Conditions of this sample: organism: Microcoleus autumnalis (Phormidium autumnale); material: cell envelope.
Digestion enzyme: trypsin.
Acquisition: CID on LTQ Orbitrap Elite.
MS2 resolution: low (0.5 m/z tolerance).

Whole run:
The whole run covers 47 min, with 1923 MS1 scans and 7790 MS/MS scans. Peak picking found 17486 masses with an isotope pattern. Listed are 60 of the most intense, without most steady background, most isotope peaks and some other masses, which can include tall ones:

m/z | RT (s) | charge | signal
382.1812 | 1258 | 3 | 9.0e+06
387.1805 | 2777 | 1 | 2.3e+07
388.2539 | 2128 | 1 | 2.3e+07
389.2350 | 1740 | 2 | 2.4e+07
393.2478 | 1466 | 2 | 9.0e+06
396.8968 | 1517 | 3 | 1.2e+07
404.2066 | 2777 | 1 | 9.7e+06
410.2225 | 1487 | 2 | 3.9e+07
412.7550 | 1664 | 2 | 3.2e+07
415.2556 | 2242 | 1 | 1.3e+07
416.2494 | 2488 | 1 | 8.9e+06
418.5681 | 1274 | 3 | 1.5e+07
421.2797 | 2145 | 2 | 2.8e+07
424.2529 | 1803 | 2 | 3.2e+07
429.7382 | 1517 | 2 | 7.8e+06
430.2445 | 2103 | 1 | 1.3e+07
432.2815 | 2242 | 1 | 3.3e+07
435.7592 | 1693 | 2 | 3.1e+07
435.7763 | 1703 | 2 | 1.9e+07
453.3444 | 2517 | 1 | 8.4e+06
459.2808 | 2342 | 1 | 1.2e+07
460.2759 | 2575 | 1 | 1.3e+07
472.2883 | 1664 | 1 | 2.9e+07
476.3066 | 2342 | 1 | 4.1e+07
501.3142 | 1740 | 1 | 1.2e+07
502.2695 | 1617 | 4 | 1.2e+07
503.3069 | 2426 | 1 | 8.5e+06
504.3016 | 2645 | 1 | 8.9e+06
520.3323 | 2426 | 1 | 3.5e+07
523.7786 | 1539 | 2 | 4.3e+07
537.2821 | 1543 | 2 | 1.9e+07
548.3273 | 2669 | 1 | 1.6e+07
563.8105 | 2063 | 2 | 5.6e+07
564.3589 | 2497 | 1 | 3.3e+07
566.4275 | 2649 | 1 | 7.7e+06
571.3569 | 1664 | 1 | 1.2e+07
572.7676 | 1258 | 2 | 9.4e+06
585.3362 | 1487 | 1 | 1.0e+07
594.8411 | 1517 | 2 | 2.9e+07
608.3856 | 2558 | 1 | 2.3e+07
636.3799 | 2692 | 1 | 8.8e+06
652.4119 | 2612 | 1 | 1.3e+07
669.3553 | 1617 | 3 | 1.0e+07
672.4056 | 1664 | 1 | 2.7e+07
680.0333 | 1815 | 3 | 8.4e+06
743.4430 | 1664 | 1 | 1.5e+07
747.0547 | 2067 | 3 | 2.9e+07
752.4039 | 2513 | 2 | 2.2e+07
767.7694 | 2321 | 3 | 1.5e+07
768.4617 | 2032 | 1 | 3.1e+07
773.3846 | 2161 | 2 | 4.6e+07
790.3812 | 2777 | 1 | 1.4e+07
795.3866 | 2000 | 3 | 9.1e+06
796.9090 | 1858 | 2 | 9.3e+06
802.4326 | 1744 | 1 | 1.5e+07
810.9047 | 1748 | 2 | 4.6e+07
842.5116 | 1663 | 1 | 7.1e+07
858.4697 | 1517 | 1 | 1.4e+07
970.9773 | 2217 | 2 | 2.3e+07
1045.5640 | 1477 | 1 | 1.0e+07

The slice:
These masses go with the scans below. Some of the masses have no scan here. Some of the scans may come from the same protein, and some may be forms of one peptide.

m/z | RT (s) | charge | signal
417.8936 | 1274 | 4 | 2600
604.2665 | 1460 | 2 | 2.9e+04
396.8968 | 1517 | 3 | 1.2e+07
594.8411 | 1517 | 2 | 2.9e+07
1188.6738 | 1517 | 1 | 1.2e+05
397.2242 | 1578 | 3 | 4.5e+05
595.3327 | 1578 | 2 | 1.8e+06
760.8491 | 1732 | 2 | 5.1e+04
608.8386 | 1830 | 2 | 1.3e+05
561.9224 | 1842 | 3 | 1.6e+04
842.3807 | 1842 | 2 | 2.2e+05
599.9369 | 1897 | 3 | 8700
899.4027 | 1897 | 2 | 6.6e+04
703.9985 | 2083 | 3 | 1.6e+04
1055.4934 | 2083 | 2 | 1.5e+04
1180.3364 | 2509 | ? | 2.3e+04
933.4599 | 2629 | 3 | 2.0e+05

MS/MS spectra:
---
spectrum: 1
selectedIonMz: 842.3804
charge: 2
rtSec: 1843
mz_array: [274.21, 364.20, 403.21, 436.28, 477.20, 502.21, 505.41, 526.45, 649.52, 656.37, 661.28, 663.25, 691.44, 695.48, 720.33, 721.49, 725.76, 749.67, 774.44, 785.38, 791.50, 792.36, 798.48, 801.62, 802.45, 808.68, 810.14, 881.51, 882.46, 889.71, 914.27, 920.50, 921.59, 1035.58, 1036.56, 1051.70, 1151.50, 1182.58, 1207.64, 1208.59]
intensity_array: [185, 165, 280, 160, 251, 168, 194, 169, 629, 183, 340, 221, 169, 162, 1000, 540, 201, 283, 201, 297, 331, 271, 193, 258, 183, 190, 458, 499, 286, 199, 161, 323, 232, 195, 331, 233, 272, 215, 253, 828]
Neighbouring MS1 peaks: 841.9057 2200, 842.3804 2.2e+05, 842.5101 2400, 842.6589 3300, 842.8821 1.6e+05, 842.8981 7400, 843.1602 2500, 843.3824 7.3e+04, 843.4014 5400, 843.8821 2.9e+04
Explained peaks: {"274.21": "y(2)", "364.20": "b(3)", "403.21": "y(3)", "477.20": "b(4)", "502.21": "y(4)", "649.52": "y(5)", "661.28": "y(12)²⁺", "720.33": "y(6)", "721.49": "y(6) 13C", "725.76": "y(13)²⁺", "774.44": "y(7)-NH3", "791.50": "y(7)", "920.50": "y(8)", "921.59": "y(8) 13C", "1035.58": "y(9) or b(10)", "1182.58": "b(11)", "1207.64": "y(11)"}
Top candidate: YAELGDDEAAM[+15.9949]VEVR 99%

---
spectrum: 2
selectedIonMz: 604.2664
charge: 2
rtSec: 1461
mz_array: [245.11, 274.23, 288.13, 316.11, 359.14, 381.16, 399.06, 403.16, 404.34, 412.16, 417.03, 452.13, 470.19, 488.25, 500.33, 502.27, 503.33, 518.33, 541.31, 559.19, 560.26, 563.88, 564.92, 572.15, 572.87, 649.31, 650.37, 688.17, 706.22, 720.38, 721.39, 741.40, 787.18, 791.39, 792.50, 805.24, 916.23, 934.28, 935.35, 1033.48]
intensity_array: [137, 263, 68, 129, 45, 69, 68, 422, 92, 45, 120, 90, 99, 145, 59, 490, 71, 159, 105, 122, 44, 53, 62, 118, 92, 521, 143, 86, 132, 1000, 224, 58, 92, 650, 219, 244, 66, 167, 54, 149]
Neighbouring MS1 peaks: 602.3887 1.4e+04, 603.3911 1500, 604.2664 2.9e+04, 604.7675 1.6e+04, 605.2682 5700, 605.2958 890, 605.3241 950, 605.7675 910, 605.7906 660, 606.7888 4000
Relative to scan 1, the neutral mass is about 476.23 Da lighter. Recurring here: that scan's y(2), y(3), y(4), y(5), y(6) and y(7). Shifted by that mass: scan 1's b(11) to 706.22 (b(7) here).
Explained peaks: {"274.23": "y(2)", "288.13": "b(3)", "316.11": "y(5)-H2O²⁺", "399.06": "b(4)-H2O", "403.16": "y(3)", "404.34": "y(3) 13C", "417.03": "b(4)", "470.19": "b(5)-H2O", "488.25": "b(5)", "502.27": "y(4)", "503.33": "y(4) 13C", "518.33": "y(9)²⁺", "559.19": "b(6)", "560.26": "b(6) 13C", "649.31": "y(5)", "650.37": "y(5) 13C", "688.17": "b(7)-H2O", "706.22": "b(7)", "720.38": "y(6)", "721.39": "y(6) 13C", "787.18": "b(8)-H2O", "791.39": "y(7)", "792.50": "y(7) 13C", "805.24": "b(8)", "916.23": "b(9)-H2O", "934.28": "b(9)", "935.35": "b(9) 13C", "1033.48": "b(10)"}
Top candidate: GDDEAAM[+15.9949]VEVR 99%

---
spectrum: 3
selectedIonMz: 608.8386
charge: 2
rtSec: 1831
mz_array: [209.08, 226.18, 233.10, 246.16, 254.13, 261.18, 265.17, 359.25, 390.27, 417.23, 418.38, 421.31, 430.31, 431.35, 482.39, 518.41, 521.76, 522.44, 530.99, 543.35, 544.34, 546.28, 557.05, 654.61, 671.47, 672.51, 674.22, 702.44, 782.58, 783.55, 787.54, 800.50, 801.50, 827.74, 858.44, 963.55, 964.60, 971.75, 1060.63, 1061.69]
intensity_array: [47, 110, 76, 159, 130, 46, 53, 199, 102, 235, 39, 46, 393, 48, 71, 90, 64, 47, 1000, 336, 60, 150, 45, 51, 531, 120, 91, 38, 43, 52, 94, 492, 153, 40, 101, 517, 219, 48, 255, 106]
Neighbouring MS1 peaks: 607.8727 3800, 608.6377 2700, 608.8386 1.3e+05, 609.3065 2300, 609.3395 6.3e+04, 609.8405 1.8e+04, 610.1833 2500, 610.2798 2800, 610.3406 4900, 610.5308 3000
Explained peaks: {"226.18": "a(2)", "246.16": "y(2)", "254.13": "b(2)", "359.25": "y(3)", "417.23": "b(3)", "418.38": "b(3) 13C", "430.31": "y(4)", "431.35": "y(4) 13C", "482.39": "y(8)²⁺", "518.41": "a(4)", "530.99": "y(9)²⁺", "543.35": "y(5)", "544.34": "y(5) 13C", "546.28": "b(4)", "671.47": "y(6)", "672.51": "y(6) 13C", "674.22": "b(5)", "782.58": "y(7)-H2O", "783.55": "y(7)-NH3", "787.54": "b(6)", "800.50": "y(7)", "801.50": "y(7) 13C", "858.44": "b(7)", "963.55": "y(8)", "964.60": "y(8) 13C", "1060.63": "y(9)", "1061.69": "y(9) 13C"}
Top candidate: [+27.9949]-KPYEQLAIAR 80%; K[+27.9949]PYEQLAIAR 10%

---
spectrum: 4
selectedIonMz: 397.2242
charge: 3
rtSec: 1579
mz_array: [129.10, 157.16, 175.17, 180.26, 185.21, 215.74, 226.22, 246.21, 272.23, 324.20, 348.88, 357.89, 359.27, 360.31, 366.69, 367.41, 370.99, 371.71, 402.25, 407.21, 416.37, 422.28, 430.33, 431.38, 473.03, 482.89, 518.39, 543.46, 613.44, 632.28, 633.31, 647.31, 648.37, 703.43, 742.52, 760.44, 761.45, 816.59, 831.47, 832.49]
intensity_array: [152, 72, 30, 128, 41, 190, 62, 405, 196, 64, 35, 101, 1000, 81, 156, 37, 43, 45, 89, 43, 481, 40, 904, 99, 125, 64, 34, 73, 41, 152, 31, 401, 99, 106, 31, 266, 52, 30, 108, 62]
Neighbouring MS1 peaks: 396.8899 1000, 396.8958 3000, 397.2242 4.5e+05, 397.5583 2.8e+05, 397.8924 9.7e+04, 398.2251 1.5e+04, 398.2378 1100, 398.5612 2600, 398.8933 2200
Explained peaks: {"157.16": "y(1)-H2O", "175.17": "y(1)", "180.26": "y(3)²⁺", "215.74": "y(4)²⁺", "226.22": "b(2)", "246.21": "y(2)", "272.23": "y(5)²⁺", "324.20": "b(5)²⁺", "359.27": "y(3)", "360.31": "y(3) 13C", "371.71": "b(6)-H2O²⁺", "407.21": "b(7)-H2O²⁺", "416.37": "b(7)²⁺", "430.33": "y(4)", "431.38": "y(4) 13C", "473.03": "b(8)²⁺", "482.89": "y(8)²⁺", "518.39": "b(4)", "543.46": "y(5)", "647.31": "b(5)", "648.37": "b(5) 13C", "760.44": "b(6)", "761.45": "b(6) 13C", "831.47": "b(7)", "832.49": "b(7) 13C"}
Top candidate: KPYEQ[+0.9840]LAIAR 99%

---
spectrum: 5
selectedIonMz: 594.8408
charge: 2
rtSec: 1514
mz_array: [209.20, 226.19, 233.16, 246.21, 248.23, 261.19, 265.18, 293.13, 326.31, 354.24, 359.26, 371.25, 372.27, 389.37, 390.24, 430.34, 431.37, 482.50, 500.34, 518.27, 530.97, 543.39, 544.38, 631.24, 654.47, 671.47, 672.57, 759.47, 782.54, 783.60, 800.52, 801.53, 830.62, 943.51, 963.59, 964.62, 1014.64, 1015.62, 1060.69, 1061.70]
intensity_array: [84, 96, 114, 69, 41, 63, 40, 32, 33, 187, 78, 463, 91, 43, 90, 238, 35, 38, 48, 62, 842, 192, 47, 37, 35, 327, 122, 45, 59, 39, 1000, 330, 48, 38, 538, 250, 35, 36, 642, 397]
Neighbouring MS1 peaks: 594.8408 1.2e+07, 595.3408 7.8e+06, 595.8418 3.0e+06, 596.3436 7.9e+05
Relative to scan 4, this peptide measures about 0.98 Da lighter. Shared peaks include scan 4's b(2), b(4), y(2), y(3), y(4), y(5) and y(8)²⁺.
Explained peaks: {"209.20": "b(2)-NH3", "226.19": "b(2)", "246.21": "y(2)", "359.26": "y(3)", "371.25": "b(3)-H2O", "389.37": "b(3)", "430.34": "y(4)", "431.37": "y(4) 13C", "482.50": "y(8)²⁺", "500.34": "b(4)-H2O", "518.27": "b(4)", "530.97": "y(9)²⁺", "543.39": "y(5)", "544.38": "y(5) 13C", "654.47": "y(6)-NH3", "671.47": "y(6)", "672.57": "y(6) 13C", "759.47": "b(6)", "782.54": "y(7)-H2O", "800.52": "y(7)", "801.53": "y(7) 13C", "830.62": "b(7)", "943.51": "b(8)", "963.59": "y(8)", "964.62": "y(8) 13C", "1014.64": "b(9)", "1060.69": "y(9)", "1061.70": "y(9) 13C"}
Top candidate: KPYEQLAIAR 99%

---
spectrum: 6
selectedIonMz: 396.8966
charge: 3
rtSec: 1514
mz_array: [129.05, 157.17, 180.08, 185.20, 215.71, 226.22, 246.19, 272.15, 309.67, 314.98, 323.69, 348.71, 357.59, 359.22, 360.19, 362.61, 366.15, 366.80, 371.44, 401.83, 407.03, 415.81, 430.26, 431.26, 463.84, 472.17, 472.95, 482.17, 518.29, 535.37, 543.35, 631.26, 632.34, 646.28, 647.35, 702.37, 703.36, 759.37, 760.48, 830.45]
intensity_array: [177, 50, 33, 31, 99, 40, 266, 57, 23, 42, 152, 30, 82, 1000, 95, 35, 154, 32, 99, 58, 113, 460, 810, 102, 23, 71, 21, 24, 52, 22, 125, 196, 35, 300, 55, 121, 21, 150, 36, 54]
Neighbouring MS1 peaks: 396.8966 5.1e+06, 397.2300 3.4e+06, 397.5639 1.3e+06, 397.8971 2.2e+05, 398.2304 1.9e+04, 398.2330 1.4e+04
Same neutral mass as scan 5, in a different charge state and at about the same time. Recurring here: that scan's b(4), b(6), b(7), y(2), y(3), y(4), y(5) and y(8)²⁺.
Explained peaks: {"157.17": "y(1)-H2O", "180.08": "y(3)²⁺", "215.71": "y(4)²⁺", "226.22": "b(2)", "246.19": "y(2)", "272.15": "y(5)²⁺", "323.69": "b(5)²⁺", "359.22": "y(3)", "360.19": "y(3) 13C", "371.44": "b(6)-H2O²⁺", "415.81": "b(7)²⁺", "430.26": "y(4)", "431.26": "y(4) 13C", "472.17": "b(8)²⁺", "482.17": "y(8)²⁺", "518.29": "b(4)", "543.35": "y(5)", "646.28": "b(5)", "647.35": "b(5) 13C", "759.37": "b(6)", "760.48": "b(6) 13C", "830.45": "b(7)"}
Top candidate: KPYEQLAIAR 99%

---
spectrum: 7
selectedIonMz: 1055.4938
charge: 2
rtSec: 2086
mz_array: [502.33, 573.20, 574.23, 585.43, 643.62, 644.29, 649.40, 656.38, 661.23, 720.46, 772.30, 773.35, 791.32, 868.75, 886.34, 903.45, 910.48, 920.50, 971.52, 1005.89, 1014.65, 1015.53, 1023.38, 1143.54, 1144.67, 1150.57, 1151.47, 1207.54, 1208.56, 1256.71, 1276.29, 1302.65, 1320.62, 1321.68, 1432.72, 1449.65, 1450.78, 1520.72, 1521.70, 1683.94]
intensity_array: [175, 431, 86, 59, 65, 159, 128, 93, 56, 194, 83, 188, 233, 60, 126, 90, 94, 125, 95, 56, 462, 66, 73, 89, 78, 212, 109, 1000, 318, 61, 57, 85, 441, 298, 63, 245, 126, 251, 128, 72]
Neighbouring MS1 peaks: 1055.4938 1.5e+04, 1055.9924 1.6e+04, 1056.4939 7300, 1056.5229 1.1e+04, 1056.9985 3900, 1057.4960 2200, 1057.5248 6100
Compared with scan 1, this peptide measures about 426.23 Da heavier. Shared peaks include that scan's y(4), y(5), y(6), y(7), y(8) and y(11). Moved by the same mass: scan 1's b(4) to 903.45 (b(8) here).
Explained peaks: {"502.33": "y(4)", "573.20": "b(5)-NH3", "574.23": "b(5)-NH3 13C", "644.29": "b(6)-NH3", "649.40": "y(5)", "661.23": "b(6)", "720.46": "y(6)", "772.30": "b(7)-H2O", "773.35": "b(7)-NH3", "791.32": "y(7)", "886.34": "b(8)-NH3", "903.45": "b(8)", "920.50": "y(8)", "1150.57": "y(10)", "1151.47": "y(10) 13C", "1207.54": "y(11)", "1208.56": "y(11) 13C", "1302.65": "y(12)-H2O or b(12)-NH3", "1320.62": "y(12)", "1321.68": "y(12) 13C", "1432.72": "y(13)-NH3", "1449.65": "y(13)", "1450.78": "y(13) 13C", "1520.72": "y(14)", "1521.70": "y(14) 13C", "1683.94": "y(15)"}
Top candidate: QALNYAELGDDEAAM[+15.9949]VEVR 99%

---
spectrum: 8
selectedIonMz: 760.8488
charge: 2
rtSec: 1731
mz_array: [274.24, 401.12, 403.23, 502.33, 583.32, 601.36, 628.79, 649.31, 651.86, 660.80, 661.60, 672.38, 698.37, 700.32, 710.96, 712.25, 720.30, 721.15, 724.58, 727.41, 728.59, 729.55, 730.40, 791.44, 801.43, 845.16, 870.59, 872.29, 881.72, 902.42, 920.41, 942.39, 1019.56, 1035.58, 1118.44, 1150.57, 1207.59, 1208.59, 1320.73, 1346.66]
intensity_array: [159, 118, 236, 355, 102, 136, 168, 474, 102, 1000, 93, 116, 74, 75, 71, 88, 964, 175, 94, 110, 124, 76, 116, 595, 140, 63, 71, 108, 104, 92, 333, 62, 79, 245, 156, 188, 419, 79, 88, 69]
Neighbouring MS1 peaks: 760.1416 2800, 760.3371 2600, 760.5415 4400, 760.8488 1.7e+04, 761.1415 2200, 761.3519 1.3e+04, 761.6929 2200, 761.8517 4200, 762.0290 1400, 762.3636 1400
Compared with scan 1, this peptide measures about 163.06 Da lighter. The peaks in common include that scan's y(3), y(4), y(5), y(6), y(7), y(8), y(11) and y(12)²⁺. Moved by the same mass: scan 1's b(11) to 1019.56 (b(10) here).
Explained peaks: {"274.24": "y(2)", "403.23": "y(3)", "502.33": "y(4)", "583.32": "b(6)-H2O", "601.36": "b(6)", "649.31": "y(5)", "651.86": "y(12)-H2O²⁺", "660.80": "y(12)²⁺", "712.25": "b(7)-H2O", "720.30": "y(6)", "721.15": "y(6) 13C", "730.40": "b(7)", "791.44": "y(7)", "801.43": "b(8)", "872.29": "b(9)", "902.42": "y(8)-H2O", "920.41": "y(8)", "1019.56": "b(10)", "1035.58": "y(9)", "1118.44": "b(11)", "1150.57": "y(10)", "1207.59": "y(11)", "1208.59": "y(11) 13C", "1320.73": "y(12)", "1346.66": "b(13)"}
Top candidate: AELGDDEAAM[+15.9949]VEVR 99%

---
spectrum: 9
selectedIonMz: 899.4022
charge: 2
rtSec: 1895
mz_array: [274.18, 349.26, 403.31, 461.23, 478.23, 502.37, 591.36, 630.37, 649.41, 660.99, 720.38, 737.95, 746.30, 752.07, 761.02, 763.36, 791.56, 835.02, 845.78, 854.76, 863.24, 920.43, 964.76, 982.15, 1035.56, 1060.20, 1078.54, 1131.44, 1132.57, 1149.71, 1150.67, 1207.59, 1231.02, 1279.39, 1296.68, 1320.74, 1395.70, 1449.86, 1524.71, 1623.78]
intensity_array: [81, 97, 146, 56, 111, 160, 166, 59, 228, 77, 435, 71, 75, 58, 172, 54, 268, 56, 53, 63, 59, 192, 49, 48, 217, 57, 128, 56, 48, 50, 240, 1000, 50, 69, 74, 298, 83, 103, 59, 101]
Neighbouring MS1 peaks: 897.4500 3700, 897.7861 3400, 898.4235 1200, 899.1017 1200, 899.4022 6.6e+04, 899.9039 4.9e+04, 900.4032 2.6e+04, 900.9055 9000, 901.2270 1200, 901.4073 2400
Compared with scan 1, the neutral mass is about 114.04 Da heavier. The peaks in common include that scan's y(3), y(4), y(5), y(6), y(7), y(8), y(11) and y(12)²⁺. Moved by the same mass: that scan's b(3) to 478.23 (b(4) here), b(4) to 591.36 (b(5) here), b(11) to 1296.68 (b(12) here).
Explained peaks: {"274.18": "y(2)", "349.26": "b(3)", "403.31": "y(3)", "461.23": "b(4)-NH3", "478.23": "b(4)", "502.37": "y(4)", "591.36": "b(5)", "630.37": "b(6)-H2O", "649.41": "y(5)", "660.99": "y(12)²⁺", "720.38": "y(6)", "746.30": "b(7)-NH3", "752.07": "y(14)-H2O²⁺", "761.02": "y(14)²⁺", "763.36": "b(7)", "791.56": "y(7)", "920.43": "y(8)", "1035.56": "y(9)", "1078.54": "b(10)", "1131.44": "b(11)-H2O", "1149.71": "b(11)", "1150.67": "y(10)", "1207.59": "y(11)", "1296.68": "b(12)", "1320.74": "y(12)", "1395.70": "b(13)", "1449.86": "y(13)", "1524.71": "b(14)", "1623.78": "b(15)"}
Top candidate: NYAELGDDEAAM[+15.9949]VEVR 99%

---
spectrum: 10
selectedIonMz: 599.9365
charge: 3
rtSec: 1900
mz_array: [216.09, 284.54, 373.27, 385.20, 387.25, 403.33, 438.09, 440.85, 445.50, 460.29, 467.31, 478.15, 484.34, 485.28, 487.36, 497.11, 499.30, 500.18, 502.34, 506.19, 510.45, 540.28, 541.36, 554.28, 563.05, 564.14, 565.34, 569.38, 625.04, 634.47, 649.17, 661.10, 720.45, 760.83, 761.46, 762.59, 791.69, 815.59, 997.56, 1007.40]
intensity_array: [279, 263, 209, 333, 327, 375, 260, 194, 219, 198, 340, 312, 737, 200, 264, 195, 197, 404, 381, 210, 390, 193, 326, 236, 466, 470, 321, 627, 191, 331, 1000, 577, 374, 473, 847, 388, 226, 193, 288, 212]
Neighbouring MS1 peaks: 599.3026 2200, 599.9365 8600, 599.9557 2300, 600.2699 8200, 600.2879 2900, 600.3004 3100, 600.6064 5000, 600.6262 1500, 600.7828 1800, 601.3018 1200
Same neutral mass as scan 9, in a different charge state and at about the same time. Recurring here: that scan's b(4), y(3), y(4), y(6), y(7), y(12)²⁺ and y(14)²⁺.
Explained peaks: {"403.33": "y(3)", "460.29": "b(4)-H2O", "478.15": "b(4)", "502.34": "y(4)", "649.17": "y(5) or b(12)²⁺", "661.10": "y(12)²⁺", "720.45": "y(6)", "760.83": "y(14)²⁺", "791.69": "y(7)", "1007.40": "b(9)"}
Top candidate: NYAELGDDEAAM[+15.9949]VEVR 99%

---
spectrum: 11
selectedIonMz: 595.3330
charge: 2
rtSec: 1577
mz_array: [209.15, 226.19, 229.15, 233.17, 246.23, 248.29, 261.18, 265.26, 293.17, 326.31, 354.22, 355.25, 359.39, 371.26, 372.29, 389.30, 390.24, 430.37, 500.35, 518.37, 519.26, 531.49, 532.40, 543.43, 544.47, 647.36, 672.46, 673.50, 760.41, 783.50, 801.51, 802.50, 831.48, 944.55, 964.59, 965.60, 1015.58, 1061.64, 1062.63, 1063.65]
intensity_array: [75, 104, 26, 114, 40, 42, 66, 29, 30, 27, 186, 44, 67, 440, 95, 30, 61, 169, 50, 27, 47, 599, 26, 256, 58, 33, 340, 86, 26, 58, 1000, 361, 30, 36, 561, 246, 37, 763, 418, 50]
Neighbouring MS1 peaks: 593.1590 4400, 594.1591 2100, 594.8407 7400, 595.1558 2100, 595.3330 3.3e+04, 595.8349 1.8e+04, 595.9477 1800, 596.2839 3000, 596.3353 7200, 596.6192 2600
Same neutral mass as scan 4, at another charge and at about the same time. Shared peaks include that scan's b(4), b(5), b(6), b(7), y(2), y(3), y(4) and y(5).
Explained peaks: {"209.15": "b(2)-NH3", "226.19": "b(2)", "229.15": "y(2)-NH3", "246.23": "y(2)", "359.39": "y(3)", "371.26": "b(3)-H2O", "389.30": "b(3)", "430.37": "y(4)", "500.35": "b(4)-H2O", "518.37": "b(4)", "531.49": "y(9)²⁺", "543.43": "y(5)", "544.47": "y(5) 13C", "647.36": "b(5)", "672.46": "y(6)", "673.50": "y(6) 13C", "760.41": "b(6)", "783.50": "y(7)-H2O", "801.51": "y(7)", "802.50": "y(7) 13C", "831.48": "b(7)", "944.55": "b(8)", "964.59": "y(8)", "965.60": "y(8) 13C", "1015.58": "b(9)", "1061.64": "y(9)", "1062.63": "y(9) 13C"}
Top candidate: KPYEQ[+0.9840]LAIAR 99%

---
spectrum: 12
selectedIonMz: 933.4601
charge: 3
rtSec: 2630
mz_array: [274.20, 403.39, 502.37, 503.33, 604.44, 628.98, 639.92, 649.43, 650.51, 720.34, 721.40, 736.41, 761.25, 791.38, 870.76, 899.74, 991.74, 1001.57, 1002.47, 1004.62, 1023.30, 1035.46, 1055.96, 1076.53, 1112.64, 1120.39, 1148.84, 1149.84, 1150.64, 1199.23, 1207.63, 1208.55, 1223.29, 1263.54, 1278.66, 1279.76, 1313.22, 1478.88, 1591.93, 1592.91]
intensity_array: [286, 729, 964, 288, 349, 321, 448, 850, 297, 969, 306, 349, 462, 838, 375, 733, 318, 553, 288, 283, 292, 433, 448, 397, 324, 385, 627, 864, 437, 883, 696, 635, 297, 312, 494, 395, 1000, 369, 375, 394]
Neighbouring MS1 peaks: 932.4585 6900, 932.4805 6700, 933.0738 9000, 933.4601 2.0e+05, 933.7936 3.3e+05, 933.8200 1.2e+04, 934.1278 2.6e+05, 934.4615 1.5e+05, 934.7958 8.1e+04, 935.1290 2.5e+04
Relative to scan 7, the neutral mass is about 688.39 Da heavier. The peaks in common include that scan's y(4), y(5), y(6), y(7) and y(11). Moved by the same mass: scan 7's b(8) to 1591.93 (b(14) here).
Explained peaks: {"274.20": "y(2)", "403.39": "y(3)", "502.37": "y(4)", "503.33": "y(4) 13C", "604.44": "y(11)²⁺", "649.43": "y(5)", "650.51": "y(5) 13C", "720.34": "y(6)", "721.40": "y(6) 13C", "761.25": "y(14)²⁺", "791.38": "y(7)", "899.74": "y(16)²⁺", "991.74": "y(18)²⁺", "1001.57": "b(9)", "1002.47": "b(9) 13C", "1004.62": "b(18)²⁺", "1035.46": "y(9)", "1055.96": "y(19)²⁺", "1207.63": "y(11)", "1208.55": "y(11) 13C", "1263.54": "b(23)²⁺", "1278.66": "b(11)", "1279.76": "b(11) 13C", "1478.88": "b(13)", "1591.93": "b(14)", "1592.91": "b(14) 13C"}
Top candidate: LM[+31.9898]ISVLQALNYAELGDDEAAM[+15.9949]VEVR 80%

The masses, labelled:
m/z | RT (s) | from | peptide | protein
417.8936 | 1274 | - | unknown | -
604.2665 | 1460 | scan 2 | GDDEAAM[+15.9949]VEVR | Lipoprotein (Q1D0K2)
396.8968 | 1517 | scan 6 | KPYEQLAIAR | Lipoprotein (Q1D0K2)
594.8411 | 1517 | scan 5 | KPYEQLAIAR | Lipoprotein (Q1D0K2)
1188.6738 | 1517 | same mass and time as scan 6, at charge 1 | KPYEQLAIAR | Lipoprotein (Q1D0K2)
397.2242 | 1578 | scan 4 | KPYEQ[+0.9840]LAIAR | Lipoprotein (Q1D0K2)
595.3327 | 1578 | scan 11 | KPYEQ[+0.9840]LAIAR | Lipoprotein (Q1D0K2)
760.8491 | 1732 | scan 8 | AELGDDEAAM[+15.9949]VEVR | Lipoprotein (Q1D0K2)
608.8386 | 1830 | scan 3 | [+27.9949]-KPYEQLAIAR (site uncertain) | Lipoprotein (Q1D0K2)
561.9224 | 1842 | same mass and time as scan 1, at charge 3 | YAELGDDEAAM[+15.9949]VEVR | Lipoprotein (Q1D0K2)
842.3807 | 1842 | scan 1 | YAELGDDEAAM[+15.9949]VEVR | Lipoprotein (Q1D0K2)
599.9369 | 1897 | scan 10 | NYAELGDDEAAM[+15.9949]VEVR | Lipoprotein (Q1D0K2)
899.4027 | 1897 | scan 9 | NYAELGDDEAAM[+15.9949]VEVR | Lipoprotein (Q1D0K2)
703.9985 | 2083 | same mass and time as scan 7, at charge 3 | QALNYAELGDDEAAM[+15.9949]VEVR | Lipoprotein (Q1D0K2)
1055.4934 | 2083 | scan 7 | QALNYAELGDDEAAM[+15.9949]VEVR | Lipoprotein (Q1D0K2)
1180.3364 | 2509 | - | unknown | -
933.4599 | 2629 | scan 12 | LM[+31.9898]ISVLQALNYAELGDDEAAM[+15.9949]VEVR (uncertain) | Lipoprotein (Q1D0K2), if the peptide is right

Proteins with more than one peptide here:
- Scans 1, 2, 3, 4, 5, 6, 7, 8, 9, 10 and 11: 6 peptides of Lipoprotein (MXAN_5683, Q1D0K2, Myxococcus xanthus). These scans cover residues 137-155 and 170-179 of its 418 residues. Scan 12 may belong here too.